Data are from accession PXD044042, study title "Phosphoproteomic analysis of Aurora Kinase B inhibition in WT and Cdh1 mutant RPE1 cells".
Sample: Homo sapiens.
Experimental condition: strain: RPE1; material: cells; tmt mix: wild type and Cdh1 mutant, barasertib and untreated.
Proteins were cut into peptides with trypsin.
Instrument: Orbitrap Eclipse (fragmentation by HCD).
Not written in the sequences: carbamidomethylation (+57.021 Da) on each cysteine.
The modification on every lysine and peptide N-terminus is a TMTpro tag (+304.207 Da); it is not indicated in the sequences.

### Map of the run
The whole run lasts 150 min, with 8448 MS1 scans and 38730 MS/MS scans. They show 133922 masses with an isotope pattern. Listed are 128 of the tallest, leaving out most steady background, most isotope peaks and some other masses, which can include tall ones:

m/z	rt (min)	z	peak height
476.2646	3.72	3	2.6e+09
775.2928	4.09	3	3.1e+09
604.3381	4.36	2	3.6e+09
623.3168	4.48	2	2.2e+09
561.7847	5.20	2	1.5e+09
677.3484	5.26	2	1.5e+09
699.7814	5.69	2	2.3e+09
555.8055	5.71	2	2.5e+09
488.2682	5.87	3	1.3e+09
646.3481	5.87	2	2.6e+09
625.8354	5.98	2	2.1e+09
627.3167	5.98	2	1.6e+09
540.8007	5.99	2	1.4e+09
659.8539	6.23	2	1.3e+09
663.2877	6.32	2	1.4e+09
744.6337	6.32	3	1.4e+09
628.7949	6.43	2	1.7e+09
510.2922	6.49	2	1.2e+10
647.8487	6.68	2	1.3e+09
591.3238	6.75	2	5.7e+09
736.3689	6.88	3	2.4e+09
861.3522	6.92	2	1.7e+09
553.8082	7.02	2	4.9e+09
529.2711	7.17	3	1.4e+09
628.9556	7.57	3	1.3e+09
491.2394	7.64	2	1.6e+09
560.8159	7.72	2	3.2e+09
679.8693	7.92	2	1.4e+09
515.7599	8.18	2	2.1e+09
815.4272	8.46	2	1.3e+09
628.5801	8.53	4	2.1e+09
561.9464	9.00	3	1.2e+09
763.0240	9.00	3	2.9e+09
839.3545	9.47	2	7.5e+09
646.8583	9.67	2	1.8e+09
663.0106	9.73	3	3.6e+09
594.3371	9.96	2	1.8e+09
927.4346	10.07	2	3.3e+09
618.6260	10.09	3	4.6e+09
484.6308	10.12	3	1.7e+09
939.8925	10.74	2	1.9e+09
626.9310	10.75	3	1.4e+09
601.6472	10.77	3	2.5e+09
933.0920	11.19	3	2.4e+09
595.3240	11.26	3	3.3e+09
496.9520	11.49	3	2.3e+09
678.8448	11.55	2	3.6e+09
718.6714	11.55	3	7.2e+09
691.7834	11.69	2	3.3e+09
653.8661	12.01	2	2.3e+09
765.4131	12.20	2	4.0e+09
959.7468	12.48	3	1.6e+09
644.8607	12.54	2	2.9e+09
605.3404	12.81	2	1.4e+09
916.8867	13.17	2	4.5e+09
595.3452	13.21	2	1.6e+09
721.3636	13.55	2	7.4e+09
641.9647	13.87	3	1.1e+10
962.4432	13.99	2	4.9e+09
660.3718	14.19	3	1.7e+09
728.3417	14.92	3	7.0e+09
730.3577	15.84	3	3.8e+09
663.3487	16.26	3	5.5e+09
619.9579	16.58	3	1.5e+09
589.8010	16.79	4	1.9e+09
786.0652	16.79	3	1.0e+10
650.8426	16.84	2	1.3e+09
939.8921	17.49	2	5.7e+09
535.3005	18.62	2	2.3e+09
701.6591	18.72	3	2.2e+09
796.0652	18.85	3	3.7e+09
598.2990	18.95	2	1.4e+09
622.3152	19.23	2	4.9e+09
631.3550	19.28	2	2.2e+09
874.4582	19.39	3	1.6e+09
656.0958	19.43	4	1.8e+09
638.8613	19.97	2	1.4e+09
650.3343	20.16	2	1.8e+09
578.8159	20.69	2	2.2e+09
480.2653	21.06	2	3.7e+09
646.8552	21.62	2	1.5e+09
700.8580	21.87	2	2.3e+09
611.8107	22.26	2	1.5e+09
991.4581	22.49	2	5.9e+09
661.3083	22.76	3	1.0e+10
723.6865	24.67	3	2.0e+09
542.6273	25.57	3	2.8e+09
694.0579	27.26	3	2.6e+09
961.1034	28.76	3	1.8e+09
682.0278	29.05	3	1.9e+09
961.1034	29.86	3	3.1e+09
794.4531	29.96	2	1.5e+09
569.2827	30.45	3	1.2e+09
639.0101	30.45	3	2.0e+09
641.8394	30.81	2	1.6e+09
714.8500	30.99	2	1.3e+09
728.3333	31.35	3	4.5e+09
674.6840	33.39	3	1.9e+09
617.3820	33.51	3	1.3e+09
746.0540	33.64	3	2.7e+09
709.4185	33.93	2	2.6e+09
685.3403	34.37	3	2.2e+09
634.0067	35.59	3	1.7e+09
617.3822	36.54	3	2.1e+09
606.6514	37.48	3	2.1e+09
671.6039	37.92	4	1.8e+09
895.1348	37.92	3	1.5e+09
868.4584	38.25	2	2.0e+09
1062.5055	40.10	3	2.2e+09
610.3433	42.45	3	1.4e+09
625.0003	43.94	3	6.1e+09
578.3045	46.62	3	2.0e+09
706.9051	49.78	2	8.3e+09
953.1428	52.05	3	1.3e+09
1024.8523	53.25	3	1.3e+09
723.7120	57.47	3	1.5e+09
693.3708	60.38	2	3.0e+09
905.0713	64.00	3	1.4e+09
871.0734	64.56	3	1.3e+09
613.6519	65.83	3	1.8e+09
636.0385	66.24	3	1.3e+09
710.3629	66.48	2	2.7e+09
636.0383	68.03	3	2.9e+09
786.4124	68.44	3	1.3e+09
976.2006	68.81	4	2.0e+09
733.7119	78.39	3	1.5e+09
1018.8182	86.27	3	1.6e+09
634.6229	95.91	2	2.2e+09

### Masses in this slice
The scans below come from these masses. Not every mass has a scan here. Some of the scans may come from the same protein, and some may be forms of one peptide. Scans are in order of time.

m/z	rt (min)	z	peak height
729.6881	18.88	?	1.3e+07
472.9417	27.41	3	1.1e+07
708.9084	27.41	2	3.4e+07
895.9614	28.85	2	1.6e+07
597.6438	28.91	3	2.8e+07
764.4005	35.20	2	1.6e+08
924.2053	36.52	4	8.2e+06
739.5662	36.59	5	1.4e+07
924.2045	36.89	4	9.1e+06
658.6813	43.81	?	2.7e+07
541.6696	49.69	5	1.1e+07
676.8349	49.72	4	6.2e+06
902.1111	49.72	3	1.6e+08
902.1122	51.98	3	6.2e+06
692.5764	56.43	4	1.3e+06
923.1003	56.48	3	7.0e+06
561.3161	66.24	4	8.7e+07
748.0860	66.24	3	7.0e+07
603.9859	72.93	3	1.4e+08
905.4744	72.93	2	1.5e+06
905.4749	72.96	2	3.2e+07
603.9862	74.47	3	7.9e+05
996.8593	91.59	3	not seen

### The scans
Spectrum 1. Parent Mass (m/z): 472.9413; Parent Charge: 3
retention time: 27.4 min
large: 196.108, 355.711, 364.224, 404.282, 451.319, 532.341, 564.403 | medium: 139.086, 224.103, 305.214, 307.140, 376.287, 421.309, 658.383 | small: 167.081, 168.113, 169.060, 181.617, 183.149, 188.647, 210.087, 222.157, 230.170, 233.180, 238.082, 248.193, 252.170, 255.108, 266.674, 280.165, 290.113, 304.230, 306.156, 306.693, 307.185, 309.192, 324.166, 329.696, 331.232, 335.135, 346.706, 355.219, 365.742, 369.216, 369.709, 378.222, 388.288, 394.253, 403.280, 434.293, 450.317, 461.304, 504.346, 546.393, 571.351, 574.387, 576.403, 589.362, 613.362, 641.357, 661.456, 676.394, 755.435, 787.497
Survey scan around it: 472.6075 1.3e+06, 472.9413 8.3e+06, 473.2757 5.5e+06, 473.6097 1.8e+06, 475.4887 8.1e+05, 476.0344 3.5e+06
Peptide: VQGS[Phospho]PLK
How sure: 99%
Source protein: A-kinase anchor protein 12 (AKAP12, Q02952)
Assignments: 404.282 b1 | 451.319 y1 | 564.403 y2 | 532.341 b2 | 376.287 a1 | 305.214 intact tag | 658.383 b4-H3PO4 | 504.346 a2 | 787.497 y5-H3PO4 | 394.253 y5-H3PO4^2 | 589.362 b3 | 331.232 y3^2 | 661.456 y3 | 571.351 b3-H2O | 365.742 y4-H3PO4^2 | 755.435 b5-H3PO4 | 434.293 y1-NH3 | 546.393 y2-H2O

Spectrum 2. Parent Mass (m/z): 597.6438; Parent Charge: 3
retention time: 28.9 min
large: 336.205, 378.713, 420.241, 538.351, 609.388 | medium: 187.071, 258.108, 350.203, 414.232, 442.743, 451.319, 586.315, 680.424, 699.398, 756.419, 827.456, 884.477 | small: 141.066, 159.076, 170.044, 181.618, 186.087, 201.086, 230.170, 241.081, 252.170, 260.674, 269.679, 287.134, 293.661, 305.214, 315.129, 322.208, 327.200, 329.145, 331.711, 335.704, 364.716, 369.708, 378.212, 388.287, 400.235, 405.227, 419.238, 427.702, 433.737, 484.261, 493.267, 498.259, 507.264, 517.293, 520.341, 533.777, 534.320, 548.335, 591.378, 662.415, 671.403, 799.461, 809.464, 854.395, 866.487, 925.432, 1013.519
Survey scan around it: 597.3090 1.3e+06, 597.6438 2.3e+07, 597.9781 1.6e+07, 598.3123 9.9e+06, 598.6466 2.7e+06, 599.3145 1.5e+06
Peptide: DPS[Phospho]LGAGEAASK
How sure: 99%
Source protein: A-kinase anchor protein 12 (AKAP12, Q02952)
Assignments: 538.351 y2 | 420.241 b1 | 609.388 y3 | 451.319 y1 | 756.419 b5-H3PO4 | 680.424 y4 | 827.456 b6-H3PO4 | 699.398 b4-H3PO4 | 187.071 int. GE | 586.315 b3-H3PO4 | 258.108 int. AGE | 884.477 b7-H3PO4 | 201.086 int. EA | 305.214 intact tag | 866.487 y6 | 159.076 int. AS | 591.378 y3-H2O | 517.293 b2 | 1013.519 b8-H3PO4 | 854.395 b5 | 186.087 int. GAG | 269.679 y2^2 | 520.341 y2-H2O | 315.129 int. GAGE | 329.145 int. AGEA | 662.415 y4-H2O | 141.066 int. AS-H2O | 809.464 y5 | 331.711 y4-H2O^2 | 925.432 b6 | 260.674 y2-H2O^2

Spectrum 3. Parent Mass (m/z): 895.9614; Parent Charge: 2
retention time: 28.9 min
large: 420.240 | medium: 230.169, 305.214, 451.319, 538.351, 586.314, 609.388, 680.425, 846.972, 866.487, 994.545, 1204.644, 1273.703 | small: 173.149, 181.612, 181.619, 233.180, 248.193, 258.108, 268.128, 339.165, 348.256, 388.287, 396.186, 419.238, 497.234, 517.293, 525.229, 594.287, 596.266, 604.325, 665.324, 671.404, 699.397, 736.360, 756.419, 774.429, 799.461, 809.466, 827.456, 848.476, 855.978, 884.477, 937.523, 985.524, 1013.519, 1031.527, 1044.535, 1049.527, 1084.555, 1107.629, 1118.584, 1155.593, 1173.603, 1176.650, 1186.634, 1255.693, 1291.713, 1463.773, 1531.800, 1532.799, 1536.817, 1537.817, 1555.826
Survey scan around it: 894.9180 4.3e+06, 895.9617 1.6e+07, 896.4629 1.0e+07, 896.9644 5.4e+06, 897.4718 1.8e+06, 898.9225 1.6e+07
Same neutral mass as scan 2, in a different charge state and at about the same time. Recurring here: that scan's b1, b2, y1, y2, y3, y4, y5 and y6.
Peptide: DPS[Phospho]LGAGEAASK
How sure: 99%
Source protein: A-kinase anchor protein 12 (AKAP12, Q02952)
Assignments: 420.240 b1 | 538.351 y2 | 1273.703 y11-H3PO4 | 451.319 y1 | 846.972 parent-H3PO4^2 | 609.388 y3 | 680.425 y4 | 994.545 y8 | 305.214 intact tag | 586.314 b3-H3PO4 | 866.487 y6 | 699.397 b4-H3PO4 | 756.419 b5-H3PO4 | 1013.519 b8-H3PO4 | 1107.629 y9 | 1084.555 b9-H3PO4 | 937.523 y7 | 827.456 b6-H3PO4 | 258.108 int. AGE | 1155.593 b10-H3PO4 | 809.466 y5 | 1176.650 y10-H3PO4 | 848.476 y6-H2O | 884.477 b7-H3PO4 | 517.293 b2

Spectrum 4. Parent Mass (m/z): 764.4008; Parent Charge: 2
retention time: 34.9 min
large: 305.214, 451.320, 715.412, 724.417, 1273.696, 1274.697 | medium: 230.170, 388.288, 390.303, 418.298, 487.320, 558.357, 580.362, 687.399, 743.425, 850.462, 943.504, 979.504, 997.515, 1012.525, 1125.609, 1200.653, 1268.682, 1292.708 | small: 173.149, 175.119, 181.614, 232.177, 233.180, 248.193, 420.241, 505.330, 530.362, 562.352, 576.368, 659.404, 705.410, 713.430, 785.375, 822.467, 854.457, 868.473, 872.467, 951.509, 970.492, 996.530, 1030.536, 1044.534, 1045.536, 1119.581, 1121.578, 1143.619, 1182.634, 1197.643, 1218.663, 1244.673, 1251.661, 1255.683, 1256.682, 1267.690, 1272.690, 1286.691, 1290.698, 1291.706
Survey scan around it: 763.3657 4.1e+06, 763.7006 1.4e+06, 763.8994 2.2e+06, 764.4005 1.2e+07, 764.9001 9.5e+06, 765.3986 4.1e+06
Peptide: LS[Phospho]AEYEK
How sure: 99%
Source protein: A-kinase anchor protein 12 (AKAP12, Q02952)
Assignments: 715.412 parent-H3PO4^2 | 451.320 y1 | 305.214 intact tag | 418.298 b1 | 687.399 b4-H3PO4 | 743.425 y3 | 487.320 b2-H3PO4 | 580.362 y2 | 979.504 b6-H3PO4 | 390.303 a1 | 1012.525 y6-H3PO4 | 558.357 b3-H3PO4 | 850.462 b5-H3PO4 | 943.504 y5 | 872.467 y4 | 854.457 y4-H2O | 562.352 y2-H2O | 785.375 b4

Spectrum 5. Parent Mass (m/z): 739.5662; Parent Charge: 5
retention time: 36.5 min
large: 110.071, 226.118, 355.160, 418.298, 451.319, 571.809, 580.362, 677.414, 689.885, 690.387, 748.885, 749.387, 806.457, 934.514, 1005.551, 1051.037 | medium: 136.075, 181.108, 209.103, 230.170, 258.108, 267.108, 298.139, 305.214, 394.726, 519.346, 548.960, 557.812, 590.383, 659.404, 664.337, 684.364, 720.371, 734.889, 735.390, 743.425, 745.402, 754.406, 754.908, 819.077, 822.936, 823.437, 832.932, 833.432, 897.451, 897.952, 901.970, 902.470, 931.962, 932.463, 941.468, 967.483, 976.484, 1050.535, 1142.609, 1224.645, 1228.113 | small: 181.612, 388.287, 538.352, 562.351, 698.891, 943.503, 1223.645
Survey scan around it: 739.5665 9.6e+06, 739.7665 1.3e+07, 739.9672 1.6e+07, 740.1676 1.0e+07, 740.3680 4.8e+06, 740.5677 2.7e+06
Compared with scan 4, the neutral mass is about 2166.01 Da heavier. The peaks in common include scan 4's b1, y1, y2, y3 and y5.
Peptide: LTASEQAHPQEPAESAHEPRLS[Phospho]AEYEK
How sure: 95%
Source protein: A-kinase anchor protein 12 (AKAP12, Q02952)
Assignments: 110.071 H immonium | 749.387 b11^2 iso1 | 1005.551 b7 | 451.319 y1 | 690.387 y9-H3PO4^2 iso1 | 748.885 b11^2 | 689.885 y9-H3PO4^2 | 355.160 int. PQE | 580.362 y2 | 934.514 b6 | 226.118 int. PQ | 806.457 b5 | 677.414 b4 | 1051.037 y16-H3PO4^2 iso1 | 418.298 b1 | 571.809 b8^2 | 590.383 b3 | 136.075 Y immonium | 833.432 b13^2 iso1 | 1142.609 b8 | 743.425 y3 | 897.952 b14^2 iso1 | 305.214 intact tag | 823.437 y11-H3PO4^2 iso1 | 684.364 b10^2 | 902.470 y13-H3PO4^2 iso1 | 519.346 b2 | 754.908 y10-H3PO4^2 iso1 | 822.936 y11-H3PO4^2 | 932.463 b15-NH3^2 | 832.932 b13^2 | 1050.535 y16-H3PO4^2 | 897.451 b14^2 | 901.970 y13-H3PO4^2 | 659.404 b4-H2O | 754.406 y10-H3PO4^2 | 976.484 b16^2 | 931.962 b15-H2O^2 | 967.483 b16-H2O^2 | 258.108 int. EQ | 267.108 int. HE | 209.103 int. AH | 298.139 int. EPA | 181.108 int. AH-CO | 943.503 y5 | 562.351 y2-H2O

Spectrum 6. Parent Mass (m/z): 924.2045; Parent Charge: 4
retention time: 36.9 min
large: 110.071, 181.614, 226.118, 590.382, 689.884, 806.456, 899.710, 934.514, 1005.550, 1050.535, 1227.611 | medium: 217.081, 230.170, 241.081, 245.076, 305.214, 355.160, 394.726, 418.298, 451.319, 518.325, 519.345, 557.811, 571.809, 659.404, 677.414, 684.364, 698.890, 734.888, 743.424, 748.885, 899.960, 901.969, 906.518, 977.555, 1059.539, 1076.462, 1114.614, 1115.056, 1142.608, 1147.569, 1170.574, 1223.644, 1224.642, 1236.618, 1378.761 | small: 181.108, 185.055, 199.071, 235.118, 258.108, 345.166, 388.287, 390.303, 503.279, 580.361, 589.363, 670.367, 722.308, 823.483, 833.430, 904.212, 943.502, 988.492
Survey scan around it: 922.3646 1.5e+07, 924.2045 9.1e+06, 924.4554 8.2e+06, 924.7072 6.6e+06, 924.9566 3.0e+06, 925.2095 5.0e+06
The same neutral mass as scan 5, at another charge and at about the same time. The peaks in common include that scan's b8, b8^2, b10^2, b11^2, y1, y2, y3 and y5.
Peptide: LTASEQAHPQEPAESAHEPRLS[Phospho]AEYEK
How sure: 80%
Close rivals: LTASEQAHPQEPAES[Phospho]AHEPRLSAEYEK (confidence 20%)
Too few site-determining ions to place the modification firmly.
Source protein: A-kinase anchor protein 12 (AKAP12, Q02952)
Assignments (first sequence): 1005.550 b7 | 934.514 b6 | 110.071 H immonium | 1050.535 y16-H3PO4^2 | 806.456 b5 | 689.884 y9-H3PO4^2 | 226.118 int. PQ | 590.382 b3 | 899.710 parent-H3PO4^4 | 677.414 b4 | 418.298 b1 | 355.160 int. PQE | 1142.608 b8 | 748.885 b11^2 | 571.809 b8^2 | 451.319 y1 | 519.345 b2 | 305.214 intact tag | 899.960 parent-H3PO4^4 iso1 | 743.424 y3 | 901.969 y13-H3PO4^2 | 1115.056 y17-H3PO4^2 | 684.364 b10^2 | 1114.614 a8 | 217.081 int. SE | 659.404 b4-H2O | 1378.761 y9-H3PO4 | 906.518 a6 | 977.555 a7 | 199.071 int. SE-H2O | 258.108 int. EQ | 943.502 y5 | 390.303 a1 | 235.118 int. HP | 580.361 y2

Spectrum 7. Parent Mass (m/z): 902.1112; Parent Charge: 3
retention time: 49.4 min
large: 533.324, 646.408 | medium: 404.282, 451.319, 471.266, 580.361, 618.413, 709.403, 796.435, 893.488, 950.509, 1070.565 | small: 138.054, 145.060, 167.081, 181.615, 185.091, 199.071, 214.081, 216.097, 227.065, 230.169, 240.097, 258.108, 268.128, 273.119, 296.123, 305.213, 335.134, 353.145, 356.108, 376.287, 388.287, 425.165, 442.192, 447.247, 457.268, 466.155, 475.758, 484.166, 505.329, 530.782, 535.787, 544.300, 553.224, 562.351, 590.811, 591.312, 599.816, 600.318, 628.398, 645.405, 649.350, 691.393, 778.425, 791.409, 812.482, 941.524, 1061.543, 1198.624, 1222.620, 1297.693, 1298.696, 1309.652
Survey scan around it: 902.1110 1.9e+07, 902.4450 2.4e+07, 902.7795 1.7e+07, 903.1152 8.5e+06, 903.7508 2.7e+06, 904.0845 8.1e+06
Peptide: VELPS[Phospho]EEQVSGSQGPSEEK
How sure: 99%
Source protein: A-kinase anchor protein 12 (AKAP12, Q02952)
Assignments: 646.408 b3 | 533.324 b2 | 451.319 y1 | 950.509 y6 | 580.361 y2 | 893.488 y5 | 404.282 b1 | 1070.565 b7-H3PO4 | 709.403 y3 | 618.413 a3 | 796.435 y4 | 1198.624 b8-H3PO4 | 305.213 intact tag | 447.247 y5^2 | 941.524 b6-H3PO4 | 376.287 a1 | 1309.652 y10 | 812.482 b5-H3PO4 | 258.108 int. EQ | 505.329 a2 | 1061.543 y7-NH3 | 562.351 y2-H2O | 691.393 y3-H2O | 240.097 int. EQ-H2O | 167.081 int. PS-H2O | 1298.696 b9-H3PO4 iso1 | 1297.693 b9-H3PO4 | 1222.620 y9 | 530.782 y7-H2O^2 | 145.060 int. SG | 185.091 int. PS | 475.758 y6^2 | 216.097 int. SQ | 778.425 y4-H2O | 628.398 b3-H2O | 273.119 int. GSQ

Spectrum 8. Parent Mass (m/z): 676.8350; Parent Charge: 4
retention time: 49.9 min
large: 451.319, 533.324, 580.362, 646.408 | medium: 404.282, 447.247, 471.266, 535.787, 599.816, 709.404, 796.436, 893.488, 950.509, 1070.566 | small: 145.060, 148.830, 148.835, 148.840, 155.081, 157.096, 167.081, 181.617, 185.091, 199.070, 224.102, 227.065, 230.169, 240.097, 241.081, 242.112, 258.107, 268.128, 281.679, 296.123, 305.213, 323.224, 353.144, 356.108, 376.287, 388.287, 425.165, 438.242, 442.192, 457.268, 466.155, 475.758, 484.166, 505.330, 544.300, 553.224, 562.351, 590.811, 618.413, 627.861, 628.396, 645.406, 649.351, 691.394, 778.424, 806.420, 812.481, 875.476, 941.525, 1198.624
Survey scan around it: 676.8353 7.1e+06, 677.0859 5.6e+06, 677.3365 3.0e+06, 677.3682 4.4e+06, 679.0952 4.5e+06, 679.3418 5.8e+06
Same neutral mass as scan 7, at another charge. Recurring here: that scan's y1, y2, y3, y4, y5, y5^2, y6 and y6^2.
Peptide: VELPS[Phospho]EEQVSGSQGPSEEK
How sure: 99%
Source protein: A-kinase anchor protein 12 (AKAP12, Q02952)
Assignments: 646.408 b3 | 533.324 b2 | 451.319 y1 | 580.362 y2 | 796.436 y4 | 404.282 b1 | 709.404 y3 | 1070.566 b7-H3PO4 | 893.488 y5 | 447.247 y5^2 | 950.509 y6 | 618.413 a3 | 941.525 b6-H3PO4 | 305.213 intact tag | 1198.624 b8-H3PO4 | 562.351 y2-H2O | 778.424 y4-H2O | 691.394 y3-H2O | 167.081 int. PS-H2O | 376.287 a1 | 185.091 int. PS | 224.102 int. GPS-H2O | 157.096 int. PS-CO | 240.097 int. EQ-H2O | 258.107 int. EQ | 475.758 y6^2 | 505.330 a2 | 812.481 b5-H3PO4 | 155.081 int. GP | 145.060 int. SG | 438.242 y5-H2O^2 | 242.112 int. GPS | 628.396 b3-H2O | 875.476 y5-H2O | 281.679 y2-H2O^2

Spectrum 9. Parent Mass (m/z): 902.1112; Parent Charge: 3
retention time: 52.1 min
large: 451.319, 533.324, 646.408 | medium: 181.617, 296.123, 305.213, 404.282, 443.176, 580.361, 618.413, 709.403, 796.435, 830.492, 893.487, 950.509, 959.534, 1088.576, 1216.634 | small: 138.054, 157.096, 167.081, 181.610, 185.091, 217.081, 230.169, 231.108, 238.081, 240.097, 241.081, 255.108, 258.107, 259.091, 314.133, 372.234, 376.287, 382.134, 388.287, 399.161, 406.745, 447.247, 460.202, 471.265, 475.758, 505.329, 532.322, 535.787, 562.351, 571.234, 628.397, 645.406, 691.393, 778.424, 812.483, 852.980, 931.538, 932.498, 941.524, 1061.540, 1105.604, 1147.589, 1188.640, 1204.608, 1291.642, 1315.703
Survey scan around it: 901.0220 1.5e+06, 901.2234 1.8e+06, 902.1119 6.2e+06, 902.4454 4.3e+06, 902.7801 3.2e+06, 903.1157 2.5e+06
The same precursor as scan 7, but 3 min later. A modification may sit on another residue here, which would move the fragments between the two sites. Recurring here: scan 7's y1, y2, y3, y4, y5, y5^2, y6 and y6^2.
Peptide: VELPSEEQVSGS[Phospho]QGPSEEK
How sure: 85%
Close rivals: VELPSEEQVS[Phospho]GSQGPSEEK (confidence 15%)
Too few site-determining ions to place the modification firmly.
Source protein: A-kinase anchor protein 12 (AKAP12, Q02952)
Assignments (first sequence): 646.408 b3 | 533.324 b2 | 451.319 y1 | 580.361 y2 | 893.487 y5 | 404.282 b1 | 950.509 y6 | 959.534 b6 | 1088.576 b7 | 1216.634 b8 | 305.213 intact tag | 796.435 y4 | 709.403 y3 | 618.413 a3 | 830.492 b5 | 443.176 int. PSEE | 296.123 int. PSE-H2O | 447.247 y5^2 | 1291.642 y10-H3PO4 | 571.234 int. PSEEQ | 376.287 a1 | 812.483 b5-H2O | 314.133 int. PSE | 241.081 int. EE-H2O | 167.081 int. PS-H2O | 185.091 int. PS | 240.097 int. EQ-H2O | 1204.608 y9-H3PO4 | 562.351 y2-H2O | 1315.703 b9 | 691.393 y3-H2O | 258.107 int. EQ | 1061.540 y7-NH3 | 505.329 a2 | 259.091 int. EE | 157.096 int. PS-CO | 941.524 b6-H2O | 1188.640 a8 | 1147.589 y8-H3PO4 | 931.538 a6 | 628.397 b3-H2O | 932.498 y6-H2O | 475.758 y6^2 | 778.424 y4-H2O | 217.081 int. SE

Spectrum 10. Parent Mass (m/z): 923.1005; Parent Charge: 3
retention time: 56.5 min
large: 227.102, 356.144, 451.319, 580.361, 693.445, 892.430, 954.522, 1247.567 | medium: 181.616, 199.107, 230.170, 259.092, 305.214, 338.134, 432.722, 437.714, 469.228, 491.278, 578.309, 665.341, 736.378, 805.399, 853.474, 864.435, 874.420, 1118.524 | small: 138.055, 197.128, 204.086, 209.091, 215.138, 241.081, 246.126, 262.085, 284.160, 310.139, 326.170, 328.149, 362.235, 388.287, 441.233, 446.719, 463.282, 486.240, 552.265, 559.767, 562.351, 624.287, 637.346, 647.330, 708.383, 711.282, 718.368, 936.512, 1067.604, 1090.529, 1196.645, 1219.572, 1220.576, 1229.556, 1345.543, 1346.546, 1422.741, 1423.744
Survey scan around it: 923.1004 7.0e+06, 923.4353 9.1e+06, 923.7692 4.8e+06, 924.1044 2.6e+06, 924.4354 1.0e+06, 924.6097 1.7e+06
Peptide: GESSASS[Phospho]PEEPEEITCLEK
How sure: 50%
Close rivals: GESSAS[Phospho]SPEEPEEITCLEK (confidence 50%)
Too few site-determining ions to place the modification firmly.
Source protein: A-kinase anchor protein 12 (AKAP12, Q02952)
Assignments (first sequence): 356.144 int. PEE | 227.102 int. PE | 451.319 y1 | 580.361 y2 | 892.430 b7-H3PO4 | 1247.567 b10-H3PO4 | 954.522 y5 | 693.445 y3 | 199.107 int. PE-CO | 853.474 y4 | 665.341 b4 | 805.399 b6-H2O | 1118.524 b9-H3PO4 | 491.278 b2 | 736.378 b5 | 578.309 b3 | 259.092 int. EE | 469.228 int. PEEI | 338.134 int. PEE-H2O | 305.214 intact tag | 562.351 y2-H2O | 262.085 int. TC | 1067.604 y6 | 1346.546 b10 iso1 | 241.081 int. EE-H2O | 1345.543 b10 | 647.330 b4-H2O | 1423.744 y9 iso1 | 637.346 a4 | 209.091 int. PE-H2O | 215.138 int. IT | 1422.741 y9 | 362.235 b1 | 197.128 int. IT-H2O | 711.282 int. PEEPEE | 463.282 a2 | 708.383 a5 | 1196.645 y7 | 936.512 y5-H2O | 718.368 b5-H2O

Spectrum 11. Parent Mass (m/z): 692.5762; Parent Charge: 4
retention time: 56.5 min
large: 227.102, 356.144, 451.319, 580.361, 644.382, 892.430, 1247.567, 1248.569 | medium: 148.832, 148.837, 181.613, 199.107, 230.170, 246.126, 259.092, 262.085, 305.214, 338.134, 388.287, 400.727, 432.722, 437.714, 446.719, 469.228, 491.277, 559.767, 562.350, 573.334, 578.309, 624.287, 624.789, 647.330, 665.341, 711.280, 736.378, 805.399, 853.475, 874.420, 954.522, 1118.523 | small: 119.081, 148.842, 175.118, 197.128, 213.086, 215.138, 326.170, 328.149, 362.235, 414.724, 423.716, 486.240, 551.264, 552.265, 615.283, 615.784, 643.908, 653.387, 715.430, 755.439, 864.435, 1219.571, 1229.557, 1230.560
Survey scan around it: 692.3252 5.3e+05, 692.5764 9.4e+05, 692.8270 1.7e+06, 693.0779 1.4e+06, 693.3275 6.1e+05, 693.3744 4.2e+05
Peptide: GESSAS[Phospho]SPEEPEEITCLEK
How sure: 50%
Close rivals: GESSASS[Phospho]PEEPEEITCLEK (confidence 50%)
Too few site-determining ions to place the modification firmly.
Source protein: A-kinase anchor protein 12 (AKAP12, Q02952)
Assignments (first sequence): 451.319 y1 | 356.144 int. PEE | 580.361 y2 | 892.430 b7-H3PO4 | 1248.569 b10-H3PO4 iso1 | 1247.567 b10-H3PO4 | 665.341 b4 | 578.309 b3 | 491.277 b2 | 305.214 intact tag | 562.350 y2-H2O | 736.378 b5 | 853.475 y4 | 805.399 b6-H3PO4 | 338.134 int. PEE-H2O | 1118.523 b9-H3PO4 | 647.330 b4-H2O | 954.522 y5 | 711.280 int. PEEPEE | 469.228 int. PEEI | 362.235 b1

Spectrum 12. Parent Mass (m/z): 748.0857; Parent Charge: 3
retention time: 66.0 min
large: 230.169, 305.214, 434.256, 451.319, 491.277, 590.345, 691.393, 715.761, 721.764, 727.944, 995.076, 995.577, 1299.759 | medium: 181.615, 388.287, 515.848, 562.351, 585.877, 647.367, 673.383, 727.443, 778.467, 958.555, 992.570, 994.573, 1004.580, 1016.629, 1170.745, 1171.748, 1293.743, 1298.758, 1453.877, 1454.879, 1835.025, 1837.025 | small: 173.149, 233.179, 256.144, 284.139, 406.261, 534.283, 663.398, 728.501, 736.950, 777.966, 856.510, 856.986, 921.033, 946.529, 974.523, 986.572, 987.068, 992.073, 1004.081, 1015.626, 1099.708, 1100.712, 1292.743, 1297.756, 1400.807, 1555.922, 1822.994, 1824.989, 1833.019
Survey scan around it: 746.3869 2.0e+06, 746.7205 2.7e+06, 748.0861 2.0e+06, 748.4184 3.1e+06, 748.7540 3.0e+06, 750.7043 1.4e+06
Peptide: EGVTPWAS[Phospho]FKK
How sure: 99%
Source protein: A-kinase anchor protein 12 (AKAP12, Q02952)
Assignments: 691.393 b4 | 590.345 b3 | 451.319 y1 | 434.256 b1 | 491.277 b2 | 305.214 intact tag | 562.351 a3 | 727.443 y7-H3PO4^2 | 673.383 b4-H2O | 515.848 y3^2 | 1171.748 y5-H3PO4 iso1 | 585.877 y5-H3PO4^2 | 1170.745 y5-H3PO4 | 1453.877 y7-H3PO4 | 406.261 a1 | 974.523 b6 | 777.966 y8-H3PO4^2 | 946.529 a6 | 1100.712 y4-H3PO4 iso1 | 1099.708 y4-H3PO4 | 663.398 a4

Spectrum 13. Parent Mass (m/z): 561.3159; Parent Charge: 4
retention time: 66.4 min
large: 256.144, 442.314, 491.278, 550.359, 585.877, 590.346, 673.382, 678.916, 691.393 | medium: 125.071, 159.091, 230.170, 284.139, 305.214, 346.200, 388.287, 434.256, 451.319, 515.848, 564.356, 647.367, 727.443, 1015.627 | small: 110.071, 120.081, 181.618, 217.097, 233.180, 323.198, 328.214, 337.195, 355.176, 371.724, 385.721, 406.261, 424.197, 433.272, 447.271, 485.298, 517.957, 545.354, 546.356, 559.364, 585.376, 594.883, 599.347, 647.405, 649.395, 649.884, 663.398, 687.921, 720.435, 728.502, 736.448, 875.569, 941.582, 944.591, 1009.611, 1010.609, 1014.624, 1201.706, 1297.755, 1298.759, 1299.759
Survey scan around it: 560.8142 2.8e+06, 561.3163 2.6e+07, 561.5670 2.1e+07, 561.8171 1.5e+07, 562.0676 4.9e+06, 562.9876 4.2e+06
Same neutral mass as scan 12, in a different charge state and at about the same time. Recurring here: that scan's b1, b2, b3, b4, y1 and y3^2.
Peptide: EGVTPWAS[Phospho]FKK
How sure: 98%
Source protein: A-kinase anchor protein 12 (AKAP12, Q02952)
Assignments: 585.877 y5-H3PO4^2 | 590.346 b3 | 491.278 b2 | 691.393 b4 | 550.359 y4-H3PO4^2 | 673.382 b4-H2O | 678.916 y6-H3PO4^2 | 442.314 y2^2 | 256.144 int. PW-CO | 451.319 y1 | 284.139 int. PW | 727.443 y7-H3PO4^2 | 434.256 b1 | 515.848 y3^2 | 159.091 W immonium | 305.214 intact tag | 599.347 y4^2 | 663.398 a4 | 355.176 int. PWA | 120.081 F immonium | 406.261 a1 | 517.957 y7^3

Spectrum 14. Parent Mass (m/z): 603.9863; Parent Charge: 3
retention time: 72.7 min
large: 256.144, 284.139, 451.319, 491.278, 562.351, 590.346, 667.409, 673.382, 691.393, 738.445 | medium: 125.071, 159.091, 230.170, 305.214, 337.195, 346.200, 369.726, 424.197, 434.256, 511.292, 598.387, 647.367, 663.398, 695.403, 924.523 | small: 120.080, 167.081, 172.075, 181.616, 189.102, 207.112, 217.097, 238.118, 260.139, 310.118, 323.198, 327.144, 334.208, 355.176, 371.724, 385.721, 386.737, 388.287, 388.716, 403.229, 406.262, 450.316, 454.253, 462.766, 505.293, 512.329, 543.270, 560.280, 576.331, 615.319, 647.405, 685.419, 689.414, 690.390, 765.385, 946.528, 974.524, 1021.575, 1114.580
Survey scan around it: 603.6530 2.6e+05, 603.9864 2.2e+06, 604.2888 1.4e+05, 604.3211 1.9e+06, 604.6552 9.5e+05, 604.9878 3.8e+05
Relative to scan 13, this peptide measures about 432.30 Da lighter. The peaks in common include that scan's b1, b2, b3, b4 and y1.
Peptide: EGVTPWAS[Phospho]FK
How sure: 99%
Source protein: A-kinase anchor protein 12 (AKAP12, Q02952)
Assignments: 691.393 b4 | 451.319 y1 | 590.346 b3 | 738.445 y4-H3PO4 | 491.278 b2 | 673.382 b4-H2O | 256.144 int. PW-CO | 667.409 y3-H3PO4 | 562.351 a3 | 284.139 int. PW | 434.256 b1 | 598.387 y2 | 511.292 y6-H3PO4^2 | 159.091 W immonium | 305.214 intact tag | 924.523 y5-H3PO4 | 369.726 y4-H3PO4^2 | 663.398 a4 | 120.080 F immonium | 355.176 int. PWA | 946.528 a6 | 1021.575 y6-H3PO4 | 765.385 y3 | 462.766 y5-H3PO4^2 | 1114.580 b8-H3PO4 | 974.524 b6 | 406.262 a1 | 334.208 y3-H3PO4^2 | 560.280 y6^2

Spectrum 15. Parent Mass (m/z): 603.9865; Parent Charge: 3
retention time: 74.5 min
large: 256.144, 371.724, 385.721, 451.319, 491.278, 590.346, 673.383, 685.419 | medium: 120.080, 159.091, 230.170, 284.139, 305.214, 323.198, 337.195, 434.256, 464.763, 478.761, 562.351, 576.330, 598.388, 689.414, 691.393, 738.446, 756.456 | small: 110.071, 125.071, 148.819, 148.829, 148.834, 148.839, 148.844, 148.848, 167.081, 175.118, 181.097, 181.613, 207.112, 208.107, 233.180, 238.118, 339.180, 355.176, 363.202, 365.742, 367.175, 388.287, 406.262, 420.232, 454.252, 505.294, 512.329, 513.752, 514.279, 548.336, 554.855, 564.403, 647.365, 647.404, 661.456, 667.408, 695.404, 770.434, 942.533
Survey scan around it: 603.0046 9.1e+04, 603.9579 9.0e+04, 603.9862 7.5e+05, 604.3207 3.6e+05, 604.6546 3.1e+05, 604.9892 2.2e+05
Same precursor as scan 14, but 2 min later. A modification may sit on another residue here, which would move the fragments between the two sites. Shared peaks include scan 14's b1, b2, b3, y1 and y2.
Peptide: EGVT[Phospho]PWASFK
How sure: 99%
Source protein: A-kinase anchor protein 12 (AKAP12, Q02952)
Assignments: 673.383 b4-H3PO4 | 451.319 y1 | 685.419 y3 | 491.278 b2 | 590.346 b3 | 256.144 int. PW-CO | 756.456 y4 | 598.388 y2 | 434.256 b1 | 159.091 W immonium | 562.351 a3 | 738.446 y4-H2O | 284.139 int. PW | 305.214 intact tag | 120.080 F immonium | 667.408 y3-H2O | 770.434 b5-H3PO4 | 355.176 int. PWA | 942.533 y5 | 406.262 a1

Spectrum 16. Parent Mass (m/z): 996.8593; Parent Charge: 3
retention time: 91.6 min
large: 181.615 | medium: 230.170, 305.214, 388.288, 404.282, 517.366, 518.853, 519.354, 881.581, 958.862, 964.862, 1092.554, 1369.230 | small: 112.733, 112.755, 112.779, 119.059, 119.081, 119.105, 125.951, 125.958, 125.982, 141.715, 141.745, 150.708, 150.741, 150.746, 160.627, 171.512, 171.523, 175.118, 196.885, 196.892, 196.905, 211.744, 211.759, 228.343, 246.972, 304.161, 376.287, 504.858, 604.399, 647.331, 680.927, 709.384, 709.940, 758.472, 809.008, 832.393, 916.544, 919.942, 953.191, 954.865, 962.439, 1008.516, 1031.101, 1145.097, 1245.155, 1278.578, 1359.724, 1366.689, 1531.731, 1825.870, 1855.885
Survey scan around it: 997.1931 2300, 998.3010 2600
Peptide: VLSKPPEGVVSEVEMLS[Phospho]SQER
How sure: 45%
Close rivals: VLSKPPEGVVSEVEMLSS[Phospho]QER (confidence 40%)
Too few site-determining ions to place the modification firmly.
Source protein: A-kinase anchor protein 12 (AKAP12, Q02952)
Assignments (first sequence): 404.282 b1 | 305.214 intact tag | 517.366 b2 | 518.853 b4^2 | 175.118 y1 | 758.472 b9^2 | 604.399 b3 | 376.287 a1 | 1531.731 y14-H3PO4 | 832.393 y7-H3PO4 | 304.161 y2

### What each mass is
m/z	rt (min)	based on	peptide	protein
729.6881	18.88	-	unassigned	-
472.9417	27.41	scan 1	VQGS[Phospho]PLK	AKAP12
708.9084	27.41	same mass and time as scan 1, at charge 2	VQGS[Phospho]PLK	AKAP12
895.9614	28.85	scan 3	DPS[Phospho]LGAGEAASK	AKAP12
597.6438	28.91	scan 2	DPS[Phospho]LGAGEAASK	AKAP12
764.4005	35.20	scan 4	LS[Phospho]AEYEK	AKAP12
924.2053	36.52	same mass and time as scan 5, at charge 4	LTASEQAHPQEPAESAHEPRLS[Phospho]AEYEK	AKAP12
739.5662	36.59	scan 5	LTASEQAHPQEPAESAHEPRLS[Phospho]AEYEK	AKAP12
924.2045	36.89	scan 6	LTASEQAHPQEPAESAHEPRLS[Phospho]AEYEK (site uncertain)	AKAP12
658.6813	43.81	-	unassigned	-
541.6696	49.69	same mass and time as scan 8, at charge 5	VELPS[Phospho]EEQVSGSQGPSEEK	AKAP12
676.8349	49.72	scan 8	VELPS[Phospho]EEQVSGSQGPSEEK	AKAP12
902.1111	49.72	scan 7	VELPS[Phospho]EEQVSGSQGPSEEK	AKAP12
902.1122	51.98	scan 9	VELPSEEQVSGS[Phospho]QGPSEEK (site uncertain)	AKAP12
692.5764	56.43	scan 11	GESSAS[Phospho]SPEEPEEITCLEK (site uncertain)	AKAP12
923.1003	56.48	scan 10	GESSASS[Phospho]PEEPEEITCLEK (site uncertain)	AKAP12
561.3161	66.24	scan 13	EGVTPWAS[Phospho]FKK	AKAP12
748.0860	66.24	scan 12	EGVTPWAS[Phospho]FKK	AKAP12
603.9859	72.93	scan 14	EGVTPWAS[Phospho]FK	AKAP12
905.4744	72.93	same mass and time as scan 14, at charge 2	EGVTPWAS[Phospho]FK	AKAP12
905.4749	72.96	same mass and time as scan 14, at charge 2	EGVTPWAS[Phospho]FK	AKAP12
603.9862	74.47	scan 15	EGVT[Phospho]PWASFK	AKAP12
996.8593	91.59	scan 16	VLSKPPEGVVSEVEMLS[Phospho]SQER (site uncertain)	AKAP12

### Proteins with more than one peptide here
- Scans 1, 2, 3, 4, 5, 6, 7, 8, 9, 10, 11, 12, 13, 14, 15 and 16: 9 peptides of A-kinase anchor protein 12 (AKAP12, Q02952). These scans cover residues 217-228, 350-395, 488-508, 511-517, 563-581 and 605-615 of its 1782 residues.